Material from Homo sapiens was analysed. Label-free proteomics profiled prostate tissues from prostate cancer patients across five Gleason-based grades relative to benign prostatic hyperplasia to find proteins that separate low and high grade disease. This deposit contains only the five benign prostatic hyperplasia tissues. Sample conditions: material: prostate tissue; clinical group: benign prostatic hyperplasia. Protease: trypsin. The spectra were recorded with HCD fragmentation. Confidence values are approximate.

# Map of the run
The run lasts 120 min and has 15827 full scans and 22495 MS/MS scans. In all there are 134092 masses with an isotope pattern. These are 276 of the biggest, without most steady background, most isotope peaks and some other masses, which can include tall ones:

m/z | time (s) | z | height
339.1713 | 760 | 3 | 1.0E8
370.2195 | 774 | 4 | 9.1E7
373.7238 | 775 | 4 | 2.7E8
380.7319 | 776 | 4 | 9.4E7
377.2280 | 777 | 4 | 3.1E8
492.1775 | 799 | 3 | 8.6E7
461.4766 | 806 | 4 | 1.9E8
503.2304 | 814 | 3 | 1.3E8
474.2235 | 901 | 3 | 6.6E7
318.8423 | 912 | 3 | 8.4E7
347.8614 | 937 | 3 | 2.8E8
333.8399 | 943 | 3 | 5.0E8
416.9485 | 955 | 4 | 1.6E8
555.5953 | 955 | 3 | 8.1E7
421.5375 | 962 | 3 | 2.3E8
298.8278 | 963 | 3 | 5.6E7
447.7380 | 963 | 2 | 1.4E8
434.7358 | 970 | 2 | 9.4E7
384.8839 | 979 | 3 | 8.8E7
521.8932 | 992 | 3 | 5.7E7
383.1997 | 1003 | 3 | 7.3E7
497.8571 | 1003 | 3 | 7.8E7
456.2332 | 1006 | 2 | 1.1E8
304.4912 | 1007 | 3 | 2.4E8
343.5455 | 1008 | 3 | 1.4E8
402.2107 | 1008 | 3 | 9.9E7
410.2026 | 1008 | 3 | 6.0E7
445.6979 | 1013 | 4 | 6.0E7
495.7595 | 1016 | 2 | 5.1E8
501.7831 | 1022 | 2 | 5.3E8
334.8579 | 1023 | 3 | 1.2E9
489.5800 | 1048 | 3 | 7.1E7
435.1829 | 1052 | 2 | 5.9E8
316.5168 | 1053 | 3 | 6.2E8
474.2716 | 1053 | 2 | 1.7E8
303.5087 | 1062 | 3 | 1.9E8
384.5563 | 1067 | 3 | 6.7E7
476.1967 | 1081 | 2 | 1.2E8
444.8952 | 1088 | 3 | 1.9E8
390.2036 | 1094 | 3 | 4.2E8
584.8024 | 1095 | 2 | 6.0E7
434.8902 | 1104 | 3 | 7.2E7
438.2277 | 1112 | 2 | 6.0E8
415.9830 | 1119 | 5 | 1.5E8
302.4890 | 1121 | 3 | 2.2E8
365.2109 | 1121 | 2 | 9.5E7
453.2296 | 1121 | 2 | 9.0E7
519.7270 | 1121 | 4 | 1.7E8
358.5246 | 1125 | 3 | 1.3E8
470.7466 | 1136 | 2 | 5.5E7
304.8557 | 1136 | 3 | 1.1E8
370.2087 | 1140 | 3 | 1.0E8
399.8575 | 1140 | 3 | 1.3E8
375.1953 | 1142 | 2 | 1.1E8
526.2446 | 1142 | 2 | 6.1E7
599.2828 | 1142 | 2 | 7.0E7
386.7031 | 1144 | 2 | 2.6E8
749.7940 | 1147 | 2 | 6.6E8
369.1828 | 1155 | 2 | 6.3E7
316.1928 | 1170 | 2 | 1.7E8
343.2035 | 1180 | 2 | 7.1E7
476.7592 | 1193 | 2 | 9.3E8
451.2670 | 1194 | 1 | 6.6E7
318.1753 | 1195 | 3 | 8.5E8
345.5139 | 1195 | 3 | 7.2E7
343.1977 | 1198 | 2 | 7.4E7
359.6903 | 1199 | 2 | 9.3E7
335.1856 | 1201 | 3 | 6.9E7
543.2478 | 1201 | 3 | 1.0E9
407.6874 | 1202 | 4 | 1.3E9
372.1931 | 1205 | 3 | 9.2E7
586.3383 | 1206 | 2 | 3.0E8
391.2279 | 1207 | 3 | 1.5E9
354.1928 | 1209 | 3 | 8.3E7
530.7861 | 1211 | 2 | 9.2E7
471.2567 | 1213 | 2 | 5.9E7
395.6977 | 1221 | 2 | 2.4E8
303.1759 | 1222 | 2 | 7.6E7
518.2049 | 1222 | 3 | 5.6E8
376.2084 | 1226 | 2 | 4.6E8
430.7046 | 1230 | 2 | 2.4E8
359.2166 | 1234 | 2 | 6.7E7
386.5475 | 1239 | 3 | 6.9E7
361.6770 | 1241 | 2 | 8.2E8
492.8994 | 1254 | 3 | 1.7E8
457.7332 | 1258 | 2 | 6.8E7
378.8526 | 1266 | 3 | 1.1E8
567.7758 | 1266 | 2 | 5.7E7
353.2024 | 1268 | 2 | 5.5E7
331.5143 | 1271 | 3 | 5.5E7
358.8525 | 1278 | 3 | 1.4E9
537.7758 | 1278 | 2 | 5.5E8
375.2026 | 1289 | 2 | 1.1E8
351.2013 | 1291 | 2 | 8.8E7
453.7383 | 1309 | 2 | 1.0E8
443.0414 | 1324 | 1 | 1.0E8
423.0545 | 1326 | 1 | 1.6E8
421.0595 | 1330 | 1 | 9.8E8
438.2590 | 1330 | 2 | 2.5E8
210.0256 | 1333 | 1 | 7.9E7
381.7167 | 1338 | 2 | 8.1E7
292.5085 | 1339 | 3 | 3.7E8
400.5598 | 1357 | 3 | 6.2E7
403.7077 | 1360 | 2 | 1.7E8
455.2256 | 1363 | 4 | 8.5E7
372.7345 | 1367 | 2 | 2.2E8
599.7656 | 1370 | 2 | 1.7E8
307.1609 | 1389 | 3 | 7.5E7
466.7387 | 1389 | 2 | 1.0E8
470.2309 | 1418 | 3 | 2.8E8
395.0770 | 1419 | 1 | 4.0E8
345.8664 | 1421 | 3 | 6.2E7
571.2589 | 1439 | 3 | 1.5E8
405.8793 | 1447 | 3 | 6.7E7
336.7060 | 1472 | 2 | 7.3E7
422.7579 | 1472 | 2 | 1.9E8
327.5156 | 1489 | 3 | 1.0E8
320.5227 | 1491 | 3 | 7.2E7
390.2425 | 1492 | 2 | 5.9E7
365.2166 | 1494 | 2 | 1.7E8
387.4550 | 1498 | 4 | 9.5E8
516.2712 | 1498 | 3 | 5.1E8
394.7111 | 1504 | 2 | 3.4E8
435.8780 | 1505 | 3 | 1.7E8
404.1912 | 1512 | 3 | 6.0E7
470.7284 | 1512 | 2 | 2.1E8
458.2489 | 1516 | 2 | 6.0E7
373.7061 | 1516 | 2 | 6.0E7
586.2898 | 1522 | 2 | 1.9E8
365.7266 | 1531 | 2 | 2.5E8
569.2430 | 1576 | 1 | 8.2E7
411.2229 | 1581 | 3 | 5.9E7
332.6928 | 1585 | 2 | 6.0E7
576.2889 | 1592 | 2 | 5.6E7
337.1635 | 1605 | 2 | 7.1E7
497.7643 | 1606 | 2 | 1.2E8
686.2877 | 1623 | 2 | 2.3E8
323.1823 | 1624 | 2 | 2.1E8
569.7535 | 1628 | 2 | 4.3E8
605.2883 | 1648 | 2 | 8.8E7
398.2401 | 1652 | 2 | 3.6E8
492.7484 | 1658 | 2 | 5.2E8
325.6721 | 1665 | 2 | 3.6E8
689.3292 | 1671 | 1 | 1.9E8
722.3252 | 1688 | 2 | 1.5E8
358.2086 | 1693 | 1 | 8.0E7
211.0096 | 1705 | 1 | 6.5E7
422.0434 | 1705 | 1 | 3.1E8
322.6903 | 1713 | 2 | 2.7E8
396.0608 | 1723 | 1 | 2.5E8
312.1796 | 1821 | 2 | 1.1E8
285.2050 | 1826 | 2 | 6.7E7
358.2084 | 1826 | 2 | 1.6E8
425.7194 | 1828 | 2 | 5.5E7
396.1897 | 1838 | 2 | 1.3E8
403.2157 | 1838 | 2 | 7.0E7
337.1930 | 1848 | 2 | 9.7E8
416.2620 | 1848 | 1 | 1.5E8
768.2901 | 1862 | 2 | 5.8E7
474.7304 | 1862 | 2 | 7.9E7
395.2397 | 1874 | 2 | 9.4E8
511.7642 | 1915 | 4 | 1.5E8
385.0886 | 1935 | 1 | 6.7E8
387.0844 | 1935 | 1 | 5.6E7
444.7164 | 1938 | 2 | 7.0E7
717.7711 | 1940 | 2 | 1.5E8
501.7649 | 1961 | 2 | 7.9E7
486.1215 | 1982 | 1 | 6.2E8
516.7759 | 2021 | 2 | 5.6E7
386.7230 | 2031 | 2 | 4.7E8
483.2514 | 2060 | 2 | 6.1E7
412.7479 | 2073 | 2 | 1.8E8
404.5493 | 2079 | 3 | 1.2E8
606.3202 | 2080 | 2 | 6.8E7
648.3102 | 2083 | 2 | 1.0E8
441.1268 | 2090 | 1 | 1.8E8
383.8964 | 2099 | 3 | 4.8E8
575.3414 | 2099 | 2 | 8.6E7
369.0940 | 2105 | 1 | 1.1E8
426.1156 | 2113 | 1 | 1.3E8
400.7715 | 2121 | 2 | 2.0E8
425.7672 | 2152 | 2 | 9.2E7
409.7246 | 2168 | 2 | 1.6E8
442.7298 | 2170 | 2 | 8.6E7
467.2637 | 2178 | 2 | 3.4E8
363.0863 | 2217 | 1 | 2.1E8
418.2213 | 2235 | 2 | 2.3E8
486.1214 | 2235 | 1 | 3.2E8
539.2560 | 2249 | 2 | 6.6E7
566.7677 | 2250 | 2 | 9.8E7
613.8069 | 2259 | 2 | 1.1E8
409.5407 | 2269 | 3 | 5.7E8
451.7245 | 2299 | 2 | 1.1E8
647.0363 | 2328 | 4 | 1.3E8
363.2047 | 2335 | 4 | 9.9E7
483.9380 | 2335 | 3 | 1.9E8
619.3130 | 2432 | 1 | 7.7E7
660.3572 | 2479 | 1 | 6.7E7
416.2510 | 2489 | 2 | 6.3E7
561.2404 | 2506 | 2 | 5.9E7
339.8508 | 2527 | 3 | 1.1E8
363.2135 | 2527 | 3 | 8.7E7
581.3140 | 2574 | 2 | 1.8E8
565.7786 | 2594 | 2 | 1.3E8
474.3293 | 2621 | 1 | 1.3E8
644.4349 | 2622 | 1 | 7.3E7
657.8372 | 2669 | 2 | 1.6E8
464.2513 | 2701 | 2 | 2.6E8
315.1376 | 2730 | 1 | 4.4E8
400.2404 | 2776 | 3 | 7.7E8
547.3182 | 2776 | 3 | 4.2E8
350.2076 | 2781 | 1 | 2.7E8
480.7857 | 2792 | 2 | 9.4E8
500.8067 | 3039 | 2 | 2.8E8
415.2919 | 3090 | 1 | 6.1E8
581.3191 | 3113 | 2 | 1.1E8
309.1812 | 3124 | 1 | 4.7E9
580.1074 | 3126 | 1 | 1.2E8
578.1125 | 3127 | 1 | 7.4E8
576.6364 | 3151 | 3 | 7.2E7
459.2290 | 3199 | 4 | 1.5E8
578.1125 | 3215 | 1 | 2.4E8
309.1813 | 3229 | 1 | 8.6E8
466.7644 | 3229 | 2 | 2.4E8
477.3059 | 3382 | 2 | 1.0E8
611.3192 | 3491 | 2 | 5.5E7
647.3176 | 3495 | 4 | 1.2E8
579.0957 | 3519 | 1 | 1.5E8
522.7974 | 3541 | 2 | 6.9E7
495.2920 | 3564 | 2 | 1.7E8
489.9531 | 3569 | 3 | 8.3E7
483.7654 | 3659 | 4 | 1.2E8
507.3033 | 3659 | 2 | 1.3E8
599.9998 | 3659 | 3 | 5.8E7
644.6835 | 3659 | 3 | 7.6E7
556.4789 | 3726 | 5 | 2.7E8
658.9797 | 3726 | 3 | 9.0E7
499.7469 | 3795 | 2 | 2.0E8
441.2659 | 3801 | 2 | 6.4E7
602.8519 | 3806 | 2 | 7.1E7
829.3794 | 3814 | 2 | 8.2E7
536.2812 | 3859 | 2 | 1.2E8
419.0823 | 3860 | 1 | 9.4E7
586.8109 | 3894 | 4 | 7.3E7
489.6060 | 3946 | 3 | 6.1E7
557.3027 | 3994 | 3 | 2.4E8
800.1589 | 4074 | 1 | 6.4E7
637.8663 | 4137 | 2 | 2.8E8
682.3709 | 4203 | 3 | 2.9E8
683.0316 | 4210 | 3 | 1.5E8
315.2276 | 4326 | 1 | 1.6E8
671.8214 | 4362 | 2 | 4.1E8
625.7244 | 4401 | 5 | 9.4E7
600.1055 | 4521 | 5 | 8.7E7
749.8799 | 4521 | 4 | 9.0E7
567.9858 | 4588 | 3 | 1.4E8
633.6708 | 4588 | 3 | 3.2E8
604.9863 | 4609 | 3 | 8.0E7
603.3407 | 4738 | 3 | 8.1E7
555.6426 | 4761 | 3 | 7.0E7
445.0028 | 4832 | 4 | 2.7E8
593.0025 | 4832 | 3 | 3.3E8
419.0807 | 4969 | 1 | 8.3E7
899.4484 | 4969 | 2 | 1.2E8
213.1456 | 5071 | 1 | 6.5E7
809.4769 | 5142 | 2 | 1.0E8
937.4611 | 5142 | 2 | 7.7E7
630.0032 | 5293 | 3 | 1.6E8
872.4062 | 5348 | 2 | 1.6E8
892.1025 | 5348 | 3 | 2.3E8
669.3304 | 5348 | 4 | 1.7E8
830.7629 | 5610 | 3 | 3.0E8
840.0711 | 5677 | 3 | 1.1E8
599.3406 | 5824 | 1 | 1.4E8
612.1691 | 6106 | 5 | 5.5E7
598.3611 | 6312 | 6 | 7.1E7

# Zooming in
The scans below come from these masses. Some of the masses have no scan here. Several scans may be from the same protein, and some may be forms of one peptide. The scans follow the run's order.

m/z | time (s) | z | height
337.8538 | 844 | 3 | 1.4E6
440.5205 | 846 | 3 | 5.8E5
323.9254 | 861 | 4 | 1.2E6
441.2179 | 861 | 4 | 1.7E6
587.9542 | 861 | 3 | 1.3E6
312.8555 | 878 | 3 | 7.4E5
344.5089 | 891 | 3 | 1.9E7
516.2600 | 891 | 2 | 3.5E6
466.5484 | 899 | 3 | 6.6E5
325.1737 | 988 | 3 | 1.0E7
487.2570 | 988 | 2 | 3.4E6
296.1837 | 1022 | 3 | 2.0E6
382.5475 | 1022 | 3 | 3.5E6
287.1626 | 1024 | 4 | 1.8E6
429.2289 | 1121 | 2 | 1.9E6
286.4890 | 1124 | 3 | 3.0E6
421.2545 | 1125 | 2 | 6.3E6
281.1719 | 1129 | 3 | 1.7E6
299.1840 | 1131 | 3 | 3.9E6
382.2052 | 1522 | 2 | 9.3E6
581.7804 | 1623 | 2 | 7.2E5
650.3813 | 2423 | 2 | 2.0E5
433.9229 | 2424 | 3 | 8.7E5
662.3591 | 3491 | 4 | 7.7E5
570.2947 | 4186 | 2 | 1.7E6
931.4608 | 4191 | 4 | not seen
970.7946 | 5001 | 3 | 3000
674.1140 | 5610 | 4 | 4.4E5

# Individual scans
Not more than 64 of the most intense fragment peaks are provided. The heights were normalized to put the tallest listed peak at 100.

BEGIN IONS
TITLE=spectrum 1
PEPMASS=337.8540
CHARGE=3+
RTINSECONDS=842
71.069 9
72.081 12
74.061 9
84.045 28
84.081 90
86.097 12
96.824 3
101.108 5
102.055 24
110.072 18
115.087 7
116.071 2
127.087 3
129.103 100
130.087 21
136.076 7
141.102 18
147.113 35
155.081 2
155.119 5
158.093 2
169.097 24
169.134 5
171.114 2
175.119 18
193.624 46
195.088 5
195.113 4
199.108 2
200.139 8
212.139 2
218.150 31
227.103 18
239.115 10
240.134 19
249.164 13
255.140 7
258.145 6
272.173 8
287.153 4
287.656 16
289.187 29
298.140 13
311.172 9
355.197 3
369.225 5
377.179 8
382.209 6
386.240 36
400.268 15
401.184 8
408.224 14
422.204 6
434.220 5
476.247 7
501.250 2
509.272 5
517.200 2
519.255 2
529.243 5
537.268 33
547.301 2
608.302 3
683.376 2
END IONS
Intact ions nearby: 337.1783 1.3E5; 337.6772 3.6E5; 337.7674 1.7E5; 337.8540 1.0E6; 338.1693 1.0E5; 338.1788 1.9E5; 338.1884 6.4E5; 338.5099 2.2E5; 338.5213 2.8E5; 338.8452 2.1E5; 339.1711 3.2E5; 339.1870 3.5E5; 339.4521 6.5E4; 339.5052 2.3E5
Assignments:
147.11  y1
74.06  y1(2+)
218.15  y2
289.19  y3
386.24  y4
193.62  y4(2+)
683.38  y7
129.10  y1-H2O
130.09  y1-NH3
200.14  y2-H2O
311.17  b3-H2O
408.22  b4-H2O
537.27  b5-H2O
608.30  b6-H2O
102.06  a1
240.13  internal APA
298.14  internal PEA
355.20  internal KPE
84.05  imm(E-H2O)
84.08  imm(K-NH3)
101.11  imm(K)
Plausible peptides:
1. EAKPEAPAAK | 0.95

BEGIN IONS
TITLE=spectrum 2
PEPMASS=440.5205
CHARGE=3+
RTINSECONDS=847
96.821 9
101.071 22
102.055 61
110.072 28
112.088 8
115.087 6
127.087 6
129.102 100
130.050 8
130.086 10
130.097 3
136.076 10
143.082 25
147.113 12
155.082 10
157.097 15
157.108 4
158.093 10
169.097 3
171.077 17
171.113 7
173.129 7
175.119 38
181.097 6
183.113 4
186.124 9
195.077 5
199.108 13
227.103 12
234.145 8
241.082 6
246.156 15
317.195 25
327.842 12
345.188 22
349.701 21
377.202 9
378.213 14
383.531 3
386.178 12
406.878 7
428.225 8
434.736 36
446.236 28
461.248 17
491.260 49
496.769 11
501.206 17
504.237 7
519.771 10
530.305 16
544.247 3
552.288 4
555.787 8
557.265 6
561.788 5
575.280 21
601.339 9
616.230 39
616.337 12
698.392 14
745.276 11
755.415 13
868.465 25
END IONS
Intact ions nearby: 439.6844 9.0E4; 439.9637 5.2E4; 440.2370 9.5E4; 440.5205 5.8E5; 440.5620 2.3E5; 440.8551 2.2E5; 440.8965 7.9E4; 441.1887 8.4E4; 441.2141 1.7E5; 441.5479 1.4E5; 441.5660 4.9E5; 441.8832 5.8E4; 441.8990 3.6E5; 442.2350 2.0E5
Assignments:
175.12  y1
246.16  y2
317.20  y3
446.24  y4
575.28  y5
386.18  b3
501.21  b4
616.23  b5
745.28  b6
157.11  y1-H2O
158.09  y1-NH3
428.23  y4-H2O
557.27  y5-H2O
102.06  imm(E)
112.09  imm(R-NH3)
Plausible peptides:
1. RNDDDEEEAAR | 0.99

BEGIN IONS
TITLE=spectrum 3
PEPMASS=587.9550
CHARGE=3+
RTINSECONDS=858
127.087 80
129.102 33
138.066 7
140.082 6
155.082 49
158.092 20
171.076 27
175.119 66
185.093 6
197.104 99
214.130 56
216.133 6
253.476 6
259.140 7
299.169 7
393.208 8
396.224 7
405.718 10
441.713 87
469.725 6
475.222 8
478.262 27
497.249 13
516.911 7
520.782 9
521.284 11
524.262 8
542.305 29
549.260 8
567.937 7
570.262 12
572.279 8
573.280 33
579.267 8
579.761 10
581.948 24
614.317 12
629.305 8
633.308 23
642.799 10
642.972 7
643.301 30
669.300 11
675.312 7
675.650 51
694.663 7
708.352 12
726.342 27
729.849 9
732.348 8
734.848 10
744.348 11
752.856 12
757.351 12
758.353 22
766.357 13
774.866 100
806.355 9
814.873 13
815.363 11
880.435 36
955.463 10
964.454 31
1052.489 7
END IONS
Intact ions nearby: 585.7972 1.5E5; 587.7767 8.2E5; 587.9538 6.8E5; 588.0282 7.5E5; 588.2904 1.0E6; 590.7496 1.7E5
Assignments:
175.12  y1
478.26  y4
708.35  y6
880.44  y8
1052.49  y10
633.31  y12(2+)
726.34  y14(2+)
774.87  y15(2+)
516.91  y15(3+)
214.13  b2
497.25  b5
441.71  b9(2+)
642.80  b13(2+)
158.09  y1-NH3
259.14  y2-NH3
766.36  y15-NH3(2+)
197.10  b2-NH3
734.85  b15-H2O(2+)
581.95  precursor-H2O(3+)
127.09  internal PG-CO
155.08  internal PG
Plausible peptides:
1. GRPGEGRGN(deam)TATETTTR | 0.99

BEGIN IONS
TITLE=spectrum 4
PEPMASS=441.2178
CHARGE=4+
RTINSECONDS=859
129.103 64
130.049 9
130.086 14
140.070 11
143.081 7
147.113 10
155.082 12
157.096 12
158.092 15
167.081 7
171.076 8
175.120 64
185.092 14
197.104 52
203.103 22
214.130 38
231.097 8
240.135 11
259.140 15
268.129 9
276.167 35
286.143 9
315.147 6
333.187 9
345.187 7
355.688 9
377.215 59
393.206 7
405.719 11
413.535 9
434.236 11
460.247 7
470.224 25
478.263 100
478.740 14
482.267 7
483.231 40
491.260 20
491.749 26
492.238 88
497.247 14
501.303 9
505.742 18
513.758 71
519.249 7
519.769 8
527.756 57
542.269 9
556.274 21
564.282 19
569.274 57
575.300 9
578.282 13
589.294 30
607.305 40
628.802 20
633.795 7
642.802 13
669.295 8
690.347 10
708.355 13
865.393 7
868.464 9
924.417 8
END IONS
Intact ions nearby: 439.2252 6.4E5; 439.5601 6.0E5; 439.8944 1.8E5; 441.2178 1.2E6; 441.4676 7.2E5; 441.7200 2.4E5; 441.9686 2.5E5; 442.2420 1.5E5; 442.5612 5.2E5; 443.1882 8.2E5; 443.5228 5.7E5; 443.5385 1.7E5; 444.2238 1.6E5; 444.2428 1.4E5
Same neutral mass as scan 3, in a different charge state and at about the same time. Shared peaks include that scan's b2, b5, b13(2+), y1, y4 and y6.
Assignments:
175.12  y1
276.17  y2
377.22  y3
478.26  y4
607.31  y5
708.36  y6
214.13  b2
497.25  b5
355.69  b7(2+)
492.24  b10(2+)
527.76  b11(2+)
578.28  b12(2+)
642.80  b13(2+)
158.09  y1-NH3
259.14  y2-NH3
589.29  y5-H2O
690.35  y6-H2O
197.10  b2-NH3
865.39  b9-NH3
483.23  b10-H2O(2+)
569.27  b12-H2O(2+)
633.80  b13-H2O(2+)
155.08  internal PG
185.09  internal TT-H2O
203.10  internal TT
231.10  internal TE
Plausible peptides:
1. GRPGEGRGN(deam)TATETTTR | 0.95

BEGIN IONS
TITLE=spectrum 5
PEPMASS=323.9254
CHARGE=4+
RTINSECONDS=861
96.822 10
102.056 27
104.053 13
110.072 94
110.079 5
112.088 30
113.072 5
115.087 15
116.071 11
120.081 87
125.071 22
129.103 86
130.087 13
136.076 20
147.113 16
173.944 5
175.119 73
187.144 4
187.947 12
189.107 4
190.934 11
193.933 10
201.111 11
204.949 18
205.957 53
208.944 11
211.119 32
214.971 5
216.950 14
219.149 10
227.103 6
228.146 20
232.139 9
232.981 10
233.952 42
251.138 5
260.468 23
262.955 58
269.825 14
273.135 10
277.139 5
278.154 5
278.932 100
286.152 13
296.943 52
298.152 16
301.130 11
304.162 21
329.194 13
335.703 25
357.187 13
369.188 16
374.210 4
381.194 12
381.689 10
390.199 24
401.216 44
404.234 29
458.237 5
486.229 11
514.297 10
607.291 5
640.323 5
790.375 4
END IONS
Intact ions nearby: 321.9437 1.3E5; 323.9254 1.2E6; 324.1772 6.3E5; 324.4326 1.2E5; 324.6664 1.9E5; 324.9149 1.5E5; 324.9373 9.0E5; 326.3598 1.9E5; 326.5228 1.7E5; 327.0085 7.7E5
Assignments:
175.12  y1
304.16  y2
401.22  y3
201.11  y3(2+)
514.30  y4
335.70  y5(2+)
404.23  y6(2+)
269.83  y6(3+)
228.15  b2
357.19  b3
486.23  b4
390.20  b6(2+)
260.47  b6(3+)
286.15  y2-H2O
211.12  b2-NH3
381.19  b6-H2O(2+)
381.69  b6-NH3(2+)
329.19  a3
458.24  a4
102.06  imm(E)
110.07  imm(H)
112.09  imm(R-NH3)
Plausible peptides:
1. AREEHRIPER | 0.99

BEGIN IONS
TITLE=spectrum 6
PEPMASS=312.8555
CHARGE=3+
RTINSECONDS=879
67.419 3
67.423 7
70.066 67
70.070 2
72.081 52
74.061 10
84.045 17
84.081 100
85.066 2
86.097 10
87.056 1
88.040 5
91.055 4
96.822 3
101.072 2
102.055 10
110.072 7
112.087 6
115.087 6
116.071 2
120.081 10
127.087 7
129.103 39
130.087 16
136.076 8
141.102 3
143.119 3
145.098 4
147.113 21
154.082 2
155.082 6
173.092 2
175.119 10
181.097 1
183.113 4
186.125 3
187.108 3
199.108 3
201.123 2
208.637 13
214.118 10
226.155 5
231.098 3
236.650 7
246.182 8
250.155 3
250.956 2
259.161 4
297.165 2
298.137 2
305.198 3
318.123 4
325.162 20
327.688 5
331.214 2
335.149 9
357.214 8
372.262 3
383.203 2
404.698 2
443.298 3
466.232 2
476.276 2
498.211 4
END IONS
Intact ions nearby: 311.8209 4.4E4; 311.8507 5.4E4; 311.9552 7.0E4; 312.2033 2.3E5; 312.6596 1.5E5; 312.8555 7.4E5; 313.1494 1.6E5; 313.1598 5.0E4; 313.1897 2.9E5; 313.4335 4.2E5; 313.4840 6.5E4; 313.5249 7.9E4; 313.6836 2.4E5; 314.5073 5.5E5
Assignments:
147.11  y1
74.06  y1(2+)
246.18  y2
476.28  y4
129.10  b2(2+)
130.09  y1-NH3
357.21  y3-H2O
72.08  imm(V)
84.05  imm(E-H2O)
84.08  imm(K-NH3)
102.06  imm(E)
120.08  imm(F)
Plausible peptides:
1. KKGFTEVK | 0.85

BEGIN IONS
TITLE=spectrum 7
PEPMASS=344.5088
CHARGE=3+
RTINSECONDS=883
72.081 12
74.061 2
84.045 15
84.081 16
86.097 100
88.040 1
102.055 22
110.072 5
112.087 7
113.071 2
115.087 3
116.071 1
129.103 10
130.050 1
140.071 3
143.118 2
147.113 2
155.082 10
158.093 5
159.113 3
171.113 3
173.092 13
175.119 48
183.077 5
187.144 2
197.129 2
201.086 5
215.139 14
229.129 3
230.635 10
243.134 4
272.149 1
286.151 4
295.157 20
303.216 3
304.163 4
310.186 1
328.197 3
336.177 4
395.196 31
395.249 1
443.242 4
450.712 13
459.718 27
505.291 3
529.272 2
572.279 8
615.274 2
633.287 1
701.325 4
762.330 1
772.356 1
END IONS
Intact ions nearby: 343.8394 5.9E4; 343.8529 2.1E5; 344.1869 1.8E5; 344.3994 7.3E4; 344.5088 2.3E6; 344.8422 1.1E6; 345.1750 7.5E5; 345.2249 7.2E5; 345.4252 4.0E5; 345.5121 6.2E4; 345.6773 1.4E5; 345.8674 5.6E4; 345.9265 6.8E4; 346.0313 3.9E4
Assignments:
175.12  y1
304.16  y2
230.64  y3(2+)
295.16  y4(2+)
395.20  y6(2+)
459.72  y7(2+)
243.13  b2
158.09  y1-NH3
286.15  y2-H2O
443.24  y3-NH3
572.28  y4-NH3
701.33  y5-NH3
772.36  y6-NH3
450.71  y7-H2O(2+)
215.14  a2
173.09  internal EA-CO
183.08  internal EA-H2O
201.09  internal EA
84.05  imm(E-H2O)
86.10  imm(L/I)
102.06  imm(E)
112.09  imm(R-NH3)
Plausible peptides:
1. LEAEERER | 0.99

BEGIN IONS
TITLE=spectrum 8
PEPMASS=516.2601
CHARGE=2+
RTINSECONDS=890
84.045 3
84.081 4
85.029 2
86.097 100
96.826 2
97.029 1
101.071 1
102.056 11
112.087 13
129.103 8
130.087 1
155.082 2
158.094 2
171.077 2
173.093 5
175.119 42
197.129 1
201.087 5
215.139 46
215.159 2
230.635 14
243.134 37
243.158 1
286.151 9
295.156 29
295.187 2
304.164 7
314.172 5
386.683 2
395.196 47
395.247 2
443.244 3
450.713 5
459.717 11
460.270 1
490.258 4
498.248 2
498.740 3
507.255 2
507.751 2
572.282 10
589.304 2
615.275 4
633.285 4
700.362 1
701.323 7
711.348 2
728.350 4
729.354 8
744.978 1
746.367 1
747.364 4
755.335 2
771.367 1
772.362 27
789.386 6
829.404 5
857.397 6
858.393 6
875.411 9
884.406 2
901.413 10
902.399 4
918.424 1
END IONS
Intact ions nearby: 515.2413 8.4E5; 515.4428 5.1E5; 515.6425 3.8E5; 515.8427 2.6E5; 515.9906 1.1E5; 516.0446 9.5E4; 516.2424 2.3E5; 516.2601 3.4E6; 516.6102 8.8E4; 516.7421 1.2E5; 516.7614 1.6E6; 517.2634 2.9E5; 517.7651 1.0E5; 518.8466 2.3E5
The same neutral mass as scan 7, at another charge and at about the same time. Shared peaks include scan 7's b2, y1, y2, y4(2+), y6(2+) and y7(2+).
Assignments:
175.12  y1
304.16  y2
589.30  y4
295.16  y4(2+)
789.39  y6
395.20  y6(2+)
918.42  y7
459.72  y7(2+)
243.13  b2
314.17  b3
857.40  b7
158.09  y1-NH3
286.15  y2-H2O
572.28  y4-NH3
701.32  y5-NH3
771.37  y6-H2O
772.36  y6-NH3
386.68  y6-NH3(2+)
450.71  y7-H2O(2+)
215.14  a2
829.40  a7
507.26  precursor-H2O(2+)
507.75  precursor-NH3(2+)
173.09  internal EA-CO
201.09  internal EA
84.05  imm(E-H2O)
86.10  imm(L/I)
102.06  imm(E)
112.09  imm(R-NH3)
858.39  b7 13C
Plausible peptides:
1. LEAEERER | 0.99

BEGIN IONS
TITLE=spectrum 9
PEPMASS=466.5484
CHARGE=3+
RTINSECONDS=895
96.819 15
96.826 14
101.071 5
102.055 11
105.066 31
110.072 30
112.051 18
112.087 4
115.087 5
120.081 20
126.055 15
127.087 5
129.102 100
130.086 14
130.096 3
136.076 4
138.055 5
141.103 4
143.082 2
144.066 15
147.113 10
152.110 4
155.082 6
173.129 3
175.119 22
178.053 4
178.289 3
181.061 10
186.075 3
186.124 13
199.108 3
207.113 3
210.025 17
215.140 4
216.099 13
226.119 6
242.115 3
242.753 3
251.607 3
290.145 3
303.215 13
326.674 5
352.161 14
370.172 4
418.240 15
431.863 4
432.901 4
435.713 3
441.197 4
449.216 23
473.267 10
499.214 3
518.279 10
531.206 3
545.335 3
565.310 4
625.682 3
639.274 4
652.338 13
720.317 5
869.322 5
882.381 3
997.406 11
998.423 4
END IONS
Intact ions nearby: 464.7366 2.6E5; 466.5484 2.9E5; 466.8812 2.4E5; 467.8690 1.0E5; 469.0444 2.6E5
Assignments:
147.11  y1
303.22  y2
152.11  y2(2+)
418.24  y3
565.31  y4
652.34  y5
326.67  y5(2+)
882.38  y7
997.41  y8
499.21  y8(2+)
216.10  b2
129.10  y1-H2O
130.09  y1-NH3
101.07  imm(Q)
112.09  imm(R-NH3)
120.08  imm(F)
Plausible peptides:
1. SQGKDDDSFDRK | 0.99

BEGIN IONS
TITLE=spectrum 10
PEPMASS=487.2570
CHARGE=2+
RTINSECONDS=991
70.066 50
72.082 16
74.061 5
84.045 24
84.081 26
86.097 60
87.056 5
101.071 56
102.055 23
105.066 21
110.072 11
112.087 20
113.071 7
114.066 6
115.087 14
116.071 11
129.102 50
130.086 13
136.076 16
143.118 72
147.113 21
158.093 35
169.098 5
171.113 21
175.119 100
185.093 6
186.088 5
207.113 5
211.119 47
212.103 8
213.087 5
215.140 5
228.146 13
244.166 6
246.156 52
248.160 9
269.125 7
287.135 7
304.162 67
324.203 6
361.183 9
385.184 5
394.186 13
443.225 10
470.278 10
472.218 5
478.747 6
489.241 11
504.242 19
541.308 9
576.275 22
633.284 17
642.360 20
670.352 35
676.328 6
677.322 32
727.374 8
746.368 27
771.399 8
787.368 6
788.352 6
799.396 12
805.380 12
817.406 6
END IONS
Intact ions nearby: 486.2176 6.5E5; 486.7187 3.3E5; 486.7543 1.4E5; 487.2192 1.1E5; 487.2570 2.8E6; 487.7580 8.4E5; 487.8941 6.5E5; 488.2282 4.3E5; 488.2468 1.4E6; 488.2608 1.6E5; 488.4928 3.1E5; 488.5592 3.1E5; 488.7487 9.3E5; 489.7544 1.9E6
Assignments:
175.12  y1
304.16  y2
504.24  y4
633.28  y5
746.37  y6
228.15  b2
470.28  b4
541.31  b5
670.35  b6
799.40  b7
158.09  y1-NH3
287.14  y2-NH3
443.23  y7-NH3(2+)
211.12  b2-NH3
324.20  b3-NH3
642.36  a6
771.40  a7
478.75  precursor-NH3(2+)
84.05  imm(E-H2O)
86.10  imm(L/I)
102.06  imm(E)
112.09  imm(R-NH3)
Plausible peptides:
1. ARLEAEER | 0.99

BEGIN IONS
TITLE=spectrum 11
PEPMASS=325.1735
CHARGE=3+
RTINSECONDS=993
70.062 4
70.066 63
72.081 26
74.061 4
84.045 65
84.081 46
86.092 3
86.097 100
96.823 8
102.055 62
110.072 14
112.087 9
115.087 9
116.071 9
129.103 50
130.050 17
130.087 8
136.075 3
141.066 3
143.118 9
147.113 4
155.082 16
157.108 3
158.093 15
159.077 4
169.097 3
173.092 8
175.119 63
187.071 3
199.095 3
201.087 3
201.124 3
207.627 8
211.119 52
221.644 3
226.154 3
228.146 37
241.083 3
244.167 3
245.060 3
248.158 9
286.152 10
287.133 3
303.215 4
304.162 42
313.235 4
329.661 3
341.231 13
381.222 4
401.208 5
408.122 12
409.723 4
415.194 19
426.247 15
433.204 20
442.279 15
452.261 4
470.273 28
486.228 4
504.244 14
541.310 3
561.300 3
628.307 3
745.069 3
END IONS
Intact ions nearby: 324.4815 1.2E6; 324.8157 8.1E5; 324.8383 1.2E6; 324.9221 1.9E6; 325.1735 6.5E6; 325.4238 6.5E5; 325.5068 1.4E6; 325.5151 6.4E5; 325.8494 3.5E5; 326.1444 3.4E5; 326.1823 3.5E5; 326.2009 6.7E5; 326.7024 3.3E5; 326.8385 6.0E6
Same neutral mass as scan 10, at another charge and at about the same time. The peaks in common include scan 10's b2, b4, b5, y1, y2 and y4.
Assignments:
175.12  y1
304.16  y2
433.20  y3
504.24  y4
228.15  b2
341.23  b3
470.27  b4
541.31  b5
157.11  y1-H2O
158.09  y1-NH3
286.15  y2-H2O
287.13  y2-NH3
415.19  y3-H2O
486.23  y4-H2O
211.12  b2-NH3
452.26  b4-H2O
313.24  a3
442.28  a4
173.09  internal EA-CO
201.09  internal EA
84.05  imm(E-H2O)
86.10  imm(L/I)
102.06  imm(E)
112.09  imm(R-NH3)
Plausible peptides:
1. ARLEAEER | 0.99

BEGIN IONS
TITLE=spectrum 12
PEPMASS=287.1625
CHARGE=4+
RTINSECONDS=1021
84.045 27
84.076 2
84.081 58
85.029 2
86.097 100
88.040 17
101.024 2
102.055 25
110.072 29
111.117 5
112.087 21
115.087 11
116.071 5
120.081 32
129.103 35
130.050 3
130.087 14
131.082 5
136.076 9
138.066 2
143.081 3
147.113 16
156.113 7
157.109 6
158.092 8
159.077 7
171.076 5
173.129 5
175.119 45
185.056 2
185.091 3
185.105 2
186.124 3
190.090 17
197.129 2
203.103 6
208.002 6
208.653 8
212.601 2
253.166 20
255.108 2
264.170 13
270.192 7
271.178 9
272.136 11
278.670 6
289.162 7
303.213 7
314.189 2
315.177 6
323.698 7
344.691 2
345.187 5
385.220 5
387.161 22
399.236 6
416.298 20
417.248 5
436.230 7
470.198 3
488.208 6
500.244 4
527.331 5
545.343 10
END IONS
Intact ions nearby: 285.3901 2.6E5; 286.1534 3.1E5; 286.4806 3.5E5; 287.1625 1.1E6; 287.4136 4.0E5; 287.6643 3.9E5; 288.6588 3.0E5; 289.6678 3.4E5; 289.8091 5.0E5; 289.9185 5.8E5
Assignments:
147.11  y1
303.21  y2
416.30  y3
208.65  y3(2+)
545.34  y4
323.70  y5(2+)
270.19  b2
385.22  b3
500.24  b4
129.10  y1-H2O
130.09  y1-NH3
527.33  y4-H2O
264.17  y4-H2O(2+)
253.17  b2-NH3
387.16  internal RDD
399.24  internal ELR
488.21  internal RDDT
84.05  imm(E-H2O)
84.08  imm(K-NH3)
86.10  imm(L/I)
88.04  imm(D)
102.06  imm(E)
112.09  imm(R-NH3)
Plausible peptides:
1. LRDDTELRK | 0.99

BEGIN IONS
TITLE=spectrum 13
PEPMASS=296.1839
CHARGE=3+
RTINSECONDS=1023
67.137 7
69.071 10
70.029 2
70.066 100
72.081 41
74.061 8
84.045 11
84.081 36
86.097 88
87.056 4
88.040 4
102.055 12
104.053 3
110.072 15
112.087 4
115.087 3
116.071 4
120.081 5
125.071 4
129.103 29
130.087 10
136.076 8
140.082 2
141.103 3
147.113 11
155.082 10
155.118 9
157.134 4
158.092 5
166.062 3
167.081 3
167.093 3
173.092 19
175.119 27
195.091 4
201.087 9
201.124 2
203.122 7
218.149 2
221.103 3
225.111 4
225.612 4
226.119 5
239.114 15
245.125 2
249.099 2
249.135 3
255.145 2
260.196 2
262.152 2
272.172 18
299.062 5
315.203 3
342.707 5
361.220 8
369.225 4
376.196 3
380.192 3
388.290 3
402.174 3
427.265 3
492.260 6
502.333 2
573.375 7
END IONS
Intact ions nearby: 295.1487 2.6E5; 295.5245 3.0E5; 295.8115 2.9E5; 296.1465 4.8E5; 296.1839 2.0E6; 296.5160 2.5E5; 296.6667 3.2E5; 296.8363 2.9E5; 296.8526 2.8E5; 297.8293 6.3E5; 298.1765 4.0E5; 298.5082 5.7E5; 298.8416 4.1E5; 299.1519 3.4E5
Assignments:
147.11  y1
74.06  y1(2+)
260.20  y2
388.29  y3
502.33  y4
573.38  y5
129.10  y1-H2O
130.09  y1-NH3
342.71  y6-H2O(2+)
157.13  a2
427.27  internal ANKL
84.05  imm(E-H2O)
84.08  imm(K-NH3)
86.10  imm(L/I)
87.06  imm(N)
102.06  imm(E)
Plausible peptides:
1. IAEANKLK | 0.98

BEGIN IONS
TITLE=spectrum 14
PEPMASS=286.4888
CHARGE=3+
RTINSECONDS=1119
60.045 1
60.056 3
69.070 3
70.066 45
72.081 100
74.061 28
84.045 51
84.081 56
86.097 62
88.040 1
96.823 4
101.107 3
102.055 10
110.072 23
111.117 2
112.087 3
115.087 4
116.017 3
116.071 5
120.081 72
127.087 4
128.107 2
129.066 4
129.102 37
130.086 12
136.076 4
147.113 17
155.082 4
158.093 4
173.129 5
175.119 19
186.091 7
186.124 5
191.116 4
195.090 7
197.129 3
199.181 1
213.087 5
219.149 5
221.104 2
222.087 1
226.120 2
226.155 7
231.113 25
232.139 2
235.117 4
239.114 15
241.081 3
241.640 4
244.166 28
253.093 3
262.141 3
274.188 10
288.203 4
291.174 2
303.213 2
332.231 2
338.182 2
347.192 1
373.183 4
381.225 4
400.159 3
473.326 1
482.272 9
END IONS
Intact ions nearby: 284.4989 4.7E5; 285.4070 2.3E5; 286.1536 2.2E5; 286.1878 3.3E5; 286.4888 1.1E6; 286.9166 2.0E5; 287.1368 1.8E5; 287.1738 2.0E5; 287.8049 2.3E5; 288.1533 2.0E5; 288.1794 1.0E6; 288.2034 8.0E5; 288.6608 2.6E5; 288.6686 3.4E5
Assignments:
147.11  y1
74.06  y1(2+)
244.17  y2
381.23  y3
191.12  y3(2+)
482.27  y4
241.64  y4(2+)
291.17  y5(2+)
129.10  y1-H2O
130.09  y1-NH3
226.16  y2-H2O
102.06  a1
221.10  internal TH-H2O
235.12  internal HP
239.11  internal TH
338.18  internal VTH
70.07  imm(P)
72.08  imm(V)
84.05  imm(E-H2O)
84.08  imm(K-NH3)
101.11  imm(K)
110.07  imm(H)
120.08  imm(F)
Plausible peptides:
1. EFVTHPK | 0.98

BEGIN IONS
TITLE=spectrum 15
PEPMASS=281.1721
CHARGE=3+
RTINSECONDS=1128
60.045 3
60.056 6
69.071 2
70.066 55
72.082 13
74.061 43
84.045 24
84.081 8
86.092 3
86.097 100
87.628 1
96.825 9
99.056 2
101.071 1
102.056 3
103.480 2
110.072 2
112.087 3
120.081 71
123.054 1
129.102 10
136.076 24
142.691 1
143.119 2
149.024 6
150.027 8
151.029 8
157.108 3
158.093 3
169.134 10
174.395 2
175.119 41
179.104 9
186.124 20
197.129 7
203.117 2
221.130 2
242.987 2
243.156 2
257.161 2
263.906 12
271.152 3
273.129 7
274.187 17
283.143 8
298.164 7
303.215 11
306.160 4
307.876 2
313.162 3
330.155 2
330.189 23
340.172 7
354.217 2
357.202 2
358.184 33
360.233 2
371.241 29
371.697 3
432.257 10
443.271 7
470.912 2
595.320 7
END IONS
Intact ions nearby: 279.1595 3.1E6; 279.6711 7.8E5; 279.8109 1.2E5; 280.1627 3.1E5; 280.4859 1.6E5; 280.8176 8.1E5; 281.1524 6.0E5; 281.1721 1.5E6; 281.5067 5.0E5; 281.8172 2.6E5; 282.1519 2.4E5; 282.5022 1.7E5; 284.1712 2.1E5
Assignments:
175.12  y1
274.19  y2
371.24  y3
186.12  y3(2+)
271.15  b3
358.18  b4
157.11  y1-H2O
158.09  y1-NH3
257.16  y2-NH3
354.22  y3-NH3
99.06  b2-NH3(2+)
340.17  b4-H2O
243.16  a3
330.19  a4
169.13  internal PV-CO
197.13  internal PV
60.05  imm(S)
70.07  imm(P)
72.08  imm(V)
86.10  imm(L/I)
112.09  imm(R-NH3)
Plausible peptides:
1. RGGSLPVR | 0.95

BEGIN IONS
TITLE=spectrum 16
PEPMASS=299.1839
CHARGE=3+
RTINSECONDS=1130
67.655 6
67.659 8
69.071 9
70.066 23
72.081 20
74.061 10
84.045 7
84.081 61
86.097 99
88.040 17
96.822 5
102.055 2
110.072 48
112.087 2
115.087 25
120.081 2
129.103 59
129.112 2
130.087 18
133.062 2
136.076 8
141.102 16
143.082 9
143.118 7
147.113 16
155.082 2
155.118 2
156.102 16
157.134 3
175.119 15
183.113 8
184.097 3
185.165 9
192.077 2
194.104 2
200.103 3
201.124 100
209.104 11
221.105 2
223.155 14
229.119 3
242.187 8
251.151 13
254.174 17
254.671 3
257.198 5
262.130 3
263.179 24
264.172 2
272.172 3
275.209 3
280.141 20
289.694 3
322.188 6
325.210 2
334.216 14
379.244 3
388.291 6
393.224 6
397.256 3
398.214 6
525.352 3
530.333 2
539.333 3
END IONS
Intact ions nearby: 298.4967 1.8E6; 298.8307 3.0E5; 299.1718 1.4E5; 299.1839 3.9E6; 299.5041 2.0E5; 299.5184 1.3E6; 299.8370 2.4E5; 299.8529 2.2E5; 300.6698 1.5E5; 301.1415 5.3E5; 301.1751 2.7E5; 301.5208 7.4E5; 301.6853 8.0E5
Assignments:
147.11  y1
74.06  y1(2+)
275.21  y2
388.29  y3
525.35  y4
263.18  y4(2+)
334.22  y6(2+)
229.12  b2
129.10  y1-H2O
130.09  y1-NH3
257.20  y2-H2O
88.04  a1
201.12  a2
115.09  internal AA-CO
143.08  internal AA
209.10  internal AH
223.16  internal HI-CO
242.19  internal IK
251.15  internal HI
280.14  internal AAH
322.19  internal AHI
379.24  internal HIK
393.22  internal IAAH
84.08  imm(K-NH3)
86.10  imm(L/I)
110.07  imm(H)
Plausible peptides:
1. DIAAHIKK | 0.98

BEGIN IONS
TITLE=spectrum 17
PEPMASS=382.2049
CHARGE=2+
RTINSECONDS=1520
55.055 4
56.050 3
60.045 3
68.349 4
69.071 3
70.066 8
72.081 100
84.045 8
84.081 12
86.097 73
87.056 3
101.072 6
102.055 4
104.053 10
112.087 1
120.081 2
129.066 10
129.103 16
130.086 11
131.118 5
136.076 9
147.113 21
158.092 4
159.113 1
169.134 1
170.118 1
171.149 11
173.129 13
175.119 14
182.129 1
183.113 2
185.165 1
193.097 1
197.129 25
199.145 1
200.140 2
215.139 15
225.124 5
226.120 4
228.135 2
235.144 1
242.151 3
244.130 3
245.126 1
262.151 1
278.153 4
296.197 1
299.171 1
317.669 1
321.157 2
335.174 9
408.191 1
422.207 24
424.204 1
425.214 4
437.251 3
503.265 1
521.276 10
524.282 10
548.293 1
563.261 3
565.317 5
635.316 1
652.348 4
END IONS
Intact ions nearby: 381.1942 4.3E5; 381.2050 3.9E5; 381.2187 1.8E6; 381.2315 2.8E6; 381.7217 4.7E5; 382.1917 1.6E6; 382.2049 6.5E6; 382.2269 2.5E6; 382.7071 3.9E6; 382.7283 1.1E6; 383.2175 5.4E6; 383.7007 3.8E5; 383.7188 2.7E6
Assignments:
147.11  y1
278.15  y2
335.17  y3
422.21  y4
521.28  y5
129.10  y1-H2O
130.09  y1-NH3
503.27  y5-H2O
225.12  b2-H2O
102.06  a1
215.14  a2
226.12  internal VSG-H2O
244.13  internal VSG
60.05  imm(S)
72.08  imm(V)
84.05  imm(E-H2O)
84.08  imm(K-NH3)
86.10  imm(L/I)
104.05  imm(M)
Plausible peptides:
1. EIVSGMK | 0.99

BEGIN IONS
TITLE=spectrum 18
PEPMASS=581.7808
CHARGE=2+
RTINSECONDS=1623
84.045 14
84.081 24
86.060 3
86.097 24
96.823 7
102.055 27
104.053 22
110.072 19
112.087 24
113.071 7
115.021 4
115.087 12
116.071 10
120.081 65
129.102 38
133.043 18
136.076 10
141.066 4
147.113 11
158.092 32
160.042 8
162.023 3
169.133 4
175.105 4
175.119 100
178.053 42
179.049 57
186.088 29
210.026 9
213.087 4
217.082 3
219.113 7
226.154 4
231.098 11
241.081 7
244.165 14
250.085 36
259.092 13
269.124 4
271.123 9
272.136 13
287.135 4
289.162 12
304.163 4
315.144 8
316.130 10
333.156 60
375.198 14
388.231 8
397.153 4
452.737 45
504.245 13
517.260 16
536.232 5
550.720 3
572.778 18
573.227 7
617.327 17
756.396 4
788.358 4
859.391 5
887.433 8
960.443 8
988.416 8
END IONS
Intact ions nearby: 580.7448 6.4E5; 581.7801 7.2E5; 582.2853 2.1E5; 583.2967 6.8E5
Assignments:
175.12  y1
304.16  y2
375.20  y3
504.25  y4
617.33  y5
452.74  y7(2+)
517.26  y8(2+)
259.09  b2
788.36  b6
859.39  b7
158.09  y1-NH3
287.14  y2-NH3
756.40  y6-NH3
887.43  y7-NH3
241.08  b2-H2O
102.06  a1
231.10  a2
572.78  precursor-H2O(2+)
84.05  imm(E-H2O)
86.10  imm(L/I)
104.05  imm(M)
112.09  imm(R-NH3)
Plausible peptides:
1. EEMRLEAER | 0.99

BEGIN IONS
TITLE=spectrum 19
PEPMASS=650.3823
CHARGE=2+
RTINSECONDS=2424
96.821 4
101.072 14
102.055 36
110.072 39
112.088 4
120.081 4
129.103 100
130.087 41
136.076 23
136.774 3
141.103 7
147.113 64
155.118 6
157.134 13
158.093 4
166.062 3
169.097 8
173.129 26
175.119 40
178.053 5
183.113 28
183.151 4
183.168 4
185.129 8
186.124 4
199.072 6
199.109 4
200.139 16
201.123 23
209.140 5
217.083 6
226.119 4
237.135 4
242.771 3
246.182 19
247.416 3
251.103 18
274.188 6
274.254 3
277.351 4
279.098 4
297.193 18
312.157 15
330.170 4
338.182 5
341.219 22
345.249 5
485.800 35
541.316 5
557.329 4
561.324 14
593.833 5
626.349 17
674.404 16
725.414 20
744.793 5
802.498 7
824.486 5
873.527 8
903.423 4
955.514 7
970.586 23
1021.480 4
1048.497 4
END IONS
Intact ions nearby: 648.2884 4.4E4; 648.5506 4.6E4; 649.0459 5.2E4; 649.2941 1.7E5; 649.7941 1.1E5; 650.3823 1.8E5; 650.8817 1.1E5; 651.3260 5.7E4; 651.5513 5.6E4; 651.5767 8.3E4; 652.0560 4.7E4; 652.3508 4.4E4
Assignments:
147.11  y1
246.18  y2
345.25  y3
561.32  y5
674.40  y6
802.50  y7
873.53  y8
970.59  y9
485.80  y9(2+)
593.83  y11(2+)
201.12  b2
330.17  b3
626.35  b6
955.51  b9
129.10  y1-H2O
130.09  y1-NH3
541.32  y10-H2O(2+)
183.11  b2-H2O
312.16  b3-H2O
173.13  a2
141.10  internal PA-CO
169.10  internal PA
199.07  internal SE-H2O
200.14  internal AK
217.08  internal SE
297.19  internal PAK
102.06  imm(E)
Plausible peptides:
1. LSEPAKITDVVK | 0.99

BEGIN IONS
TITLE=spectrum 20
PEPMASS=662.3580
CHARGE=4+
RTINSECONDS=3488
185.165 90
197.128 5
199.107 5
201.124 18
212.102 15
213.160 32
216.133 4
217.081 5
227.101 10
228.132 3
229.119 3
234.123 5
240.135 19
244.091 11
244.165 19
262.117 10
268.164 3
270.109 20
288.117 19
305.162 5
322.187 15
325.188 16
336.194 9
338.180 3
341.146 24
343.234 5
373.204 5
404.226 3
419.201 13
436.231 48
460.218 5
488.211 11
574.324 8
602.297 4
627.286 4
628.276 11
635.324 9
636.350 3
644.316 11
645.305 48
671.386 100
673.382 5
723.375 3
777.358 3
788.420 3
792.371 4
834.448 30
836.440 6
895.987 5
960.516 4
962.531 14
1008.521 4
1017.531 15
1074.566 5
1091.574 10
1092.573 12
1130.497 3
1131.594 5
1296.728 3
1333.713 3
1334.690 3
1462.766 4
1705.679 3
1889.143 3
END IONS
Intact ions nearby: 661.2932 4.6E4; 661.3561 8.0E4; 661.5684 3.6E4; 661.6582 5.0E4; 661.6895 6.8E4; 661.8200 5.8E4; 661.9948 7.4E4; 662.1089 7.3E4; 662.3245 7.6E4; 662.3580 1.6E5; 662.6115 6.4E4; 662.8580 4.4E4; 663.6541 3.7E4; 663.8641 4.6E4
Assignments:
404.23  y3
574.32  y5
671.39  y6
336.19  y6(2+)
834.45  y7
962.53  y8
1091.57  y9
1333.71  y11
1462.77  y12
788.42  y13(2+)
895.99  y15(2+)
960.52  y16(2+)
1017.53  y17(2+)
1131.59  y19(2+)
213.16  b2
1074.57  y9-NH3
723.38  y12-NH3(2+)
1008.52  y17-H2O(2+)
185.17  a2
201.12  internal DI-CO
216.13  internal SK
217.08  internal TD
229.12  internal DI
244.09  internal NE
268.16  internal PGI
270.11  internal ATD-H2O
288.12  internal ATD
1092.57  y9 13C
Plausible peptides:
1. VIATDINESKLQ(deam)ELEKYPGIQTR | 0.90

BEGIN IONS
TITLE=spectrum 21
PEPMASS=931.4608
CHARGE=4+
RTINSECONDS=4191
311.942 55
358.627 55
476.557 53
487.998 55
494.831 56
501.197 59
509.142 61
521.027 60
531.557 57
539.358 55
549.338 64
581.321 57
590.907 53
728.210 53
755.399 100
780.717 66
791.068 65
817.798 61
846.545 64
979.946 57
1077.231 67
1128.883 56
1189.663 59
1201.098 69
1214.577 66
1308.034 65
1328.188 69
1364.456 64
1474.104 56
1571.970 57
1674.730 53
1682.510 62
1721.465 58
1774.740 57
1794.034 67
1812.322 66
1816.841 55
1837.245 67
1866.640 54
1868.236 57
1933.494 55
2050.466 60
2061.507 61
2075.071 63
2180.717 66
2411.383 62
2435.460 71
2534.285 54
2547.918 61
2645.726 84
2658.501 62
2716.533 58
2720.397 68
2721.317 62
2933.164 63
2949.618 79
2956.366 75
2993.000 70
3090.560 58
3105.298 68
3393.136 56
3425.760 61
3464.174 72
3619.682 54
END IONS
Assignments: -
Plausible peptides: no reliable match

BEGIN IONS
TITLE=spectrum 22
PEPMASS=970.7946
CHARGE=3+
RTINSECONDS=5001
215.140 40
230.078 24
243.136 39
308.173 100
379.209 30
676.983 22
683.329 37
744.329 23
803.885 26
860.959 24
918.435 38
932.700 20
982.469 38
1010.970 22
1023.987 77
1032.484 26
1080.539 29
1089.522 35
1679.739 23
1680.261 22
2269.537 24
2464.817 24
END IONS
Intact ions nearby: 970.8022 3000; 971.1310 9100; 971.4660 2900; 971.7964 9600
Assignments:
308.17  b3
379.21  b4
1080.54  b10
918.44  b16(2+)
982.47  b17(2+)
1089.52  b19(2+)
1023.99  b18-H2O(2+)
215.14  internal TL
243.14  internal LE
Plausible peptides:
1. VAHAKEEN(deam)LSMHQMLDQTLLELNNM | 0.50
2. VAHAKEENLSMHQMLDQ(deam)TLLELNNM | 0.10
3. VAHAKEENLSMHQ(deam)MLDQTLLELNNM | 0.10

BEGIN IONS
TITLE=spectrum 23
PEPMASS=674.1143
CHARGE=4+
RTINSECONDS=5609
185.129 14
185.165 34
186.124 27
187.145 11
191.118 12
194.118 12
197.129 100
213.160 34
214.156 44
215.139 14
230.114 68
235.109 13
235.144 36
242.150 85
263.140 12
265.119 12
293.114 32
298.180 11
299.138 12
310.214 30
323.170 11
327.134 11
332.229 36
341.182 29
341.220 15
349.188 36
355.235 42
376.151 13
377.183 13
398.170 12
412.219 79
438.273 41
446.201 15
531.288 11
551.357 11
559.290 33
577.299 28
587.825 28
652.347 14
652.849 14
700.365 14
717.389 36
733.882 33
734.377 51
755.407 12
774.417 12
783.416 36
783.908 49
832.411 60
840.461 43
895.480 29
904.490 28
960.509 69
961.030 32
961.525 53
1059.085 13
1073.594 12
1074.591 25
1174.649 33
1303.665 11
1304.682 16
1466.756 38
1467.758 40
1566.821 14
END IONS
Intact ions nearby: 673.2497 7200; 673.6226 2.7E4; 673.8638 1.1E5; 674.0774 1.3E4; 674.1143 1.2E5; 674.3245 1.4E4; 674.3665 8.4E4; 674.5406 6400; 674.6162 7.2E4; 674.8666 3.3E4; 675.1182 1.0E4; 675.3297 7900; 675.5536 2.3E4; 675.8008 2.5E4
Assignments:
332.23  y3
717.39  y6
832.41  y7
960.51  y8
1073.59  y9
1174.65  y10
587.83  y10(2+)
1303.67  y11
652.35  y11(2+)
1466.76  y12
733.88  y12(2+)
783.42  y13(2+)
904.49  y15(2+)
961.03  y16(2+)
1059.09  y18(2+)
230.11  b3
377.18  b4
577.30  b6
700.37  y6-NH3
774.42  y13-H2O(2+)
895.48  y15-H2O(2+)
446.20  b5-H2O
559.29  b6-H2O
755.41  b8-H2O
349.19  a4
310.21  internal IPV
652.85  y11(2+) 13C
734.38  y12(2+) 13C
961.53  y16(2+) 13C
1467.76  y12 13C
Plausible peptides:
1. TGAFSIPVIQ(deam)IVYETLKDQQEGKK | 0.75

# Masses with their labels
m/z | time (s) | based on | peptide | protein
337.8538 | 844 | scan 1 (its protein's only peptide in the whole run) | EAKPEAPAAK | BCAS1 (rests on one peptide)
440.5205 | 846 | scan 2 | RNDDDEEEAAR | CALD1
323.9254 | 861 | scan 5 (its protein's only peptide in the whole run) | AREEHRIPER | ITIH3 (rests on one peptide)
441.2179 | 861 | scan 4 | GRPGEGRGN(deam)TATETTTR | SMTN
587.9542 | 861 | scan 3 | GRPGEGRGN(deam)TATETTTR | SMTN
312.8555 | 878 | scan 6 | KKGFTEVK | CALD1
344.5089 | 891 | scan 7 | LEAEERER | CALD1
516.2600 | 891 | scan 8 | LEAEERER | CALD1
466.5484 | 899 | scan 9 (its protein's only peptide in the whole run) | SQGKDDDSFDRK | MLPH (rests on one peptide)
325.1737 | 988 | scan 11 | ARLEAEER | CALD1 (or a close relative)
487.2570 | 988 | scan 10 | ARLEAEER | CALD1 (or a close relative)
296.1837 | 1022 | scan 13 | IAEANKLK | ERLIN2
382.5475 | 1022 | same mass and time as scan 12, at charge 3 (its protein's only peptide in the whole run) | LRDDTELRK | FAH (rests on one peptide)
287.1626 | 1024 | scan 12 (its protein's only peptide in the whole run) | LRDDTELRK | FAH (rests on one peptide)
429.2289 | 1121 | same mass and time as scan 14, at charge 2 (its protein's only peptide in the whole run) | EFVTHPK | LAP3 (rests on one peptide)
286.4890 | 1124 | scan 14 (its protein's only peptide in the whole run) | EFVTHPK | LAP3 (rests on one peptide)
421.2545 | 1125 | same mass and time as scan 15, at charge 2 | RGGSLPVR | HSPG2
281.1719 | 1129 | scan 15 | RGGSLPVR | HSPG2
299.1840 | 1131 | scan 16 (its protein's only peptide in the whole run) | DIAAHIKK | DYNLL1 (rests on one peptide)
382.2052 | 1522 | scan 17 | EIVSGMK | ARHGDIA
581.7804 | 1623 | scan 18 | EEMRLEAER | CALD1
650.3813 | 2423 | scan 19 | LSEPAKITDVVK | KLK2
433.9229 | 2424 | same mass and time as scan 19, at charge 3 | LSEPAKITDVVK | KLK2
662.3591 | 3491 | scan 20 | VIATDINESKLQ(deam)ELEKYPGIQTR | BDH2
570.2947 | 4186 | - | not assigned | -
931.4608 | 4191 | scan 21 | not assigned | -
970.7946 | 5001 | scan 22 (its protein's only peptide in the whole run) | VAHAKEEN(deam)LSMHQMLDQTLLELNNM (only a guess) | TPM1 (or a close relative), if the peptide is right (rests on one peptide)
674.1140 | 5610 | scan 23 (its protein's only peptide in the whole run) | TGAFSIPVIQ(deam)IVYETLKDQQEGKK (uncertain) | DDX1, if the peptide is right (rests on one peptide)

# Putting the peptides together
- Scans 2, 6, 7, 8, 10, 11 and 18: 5 peptides of Caldesmon (CALD1, Q05682). These scans cover residues 16-24, 29-39, 270-279 and 485-492 of its 793 residues. 1 of the peptides could also come from a close relative.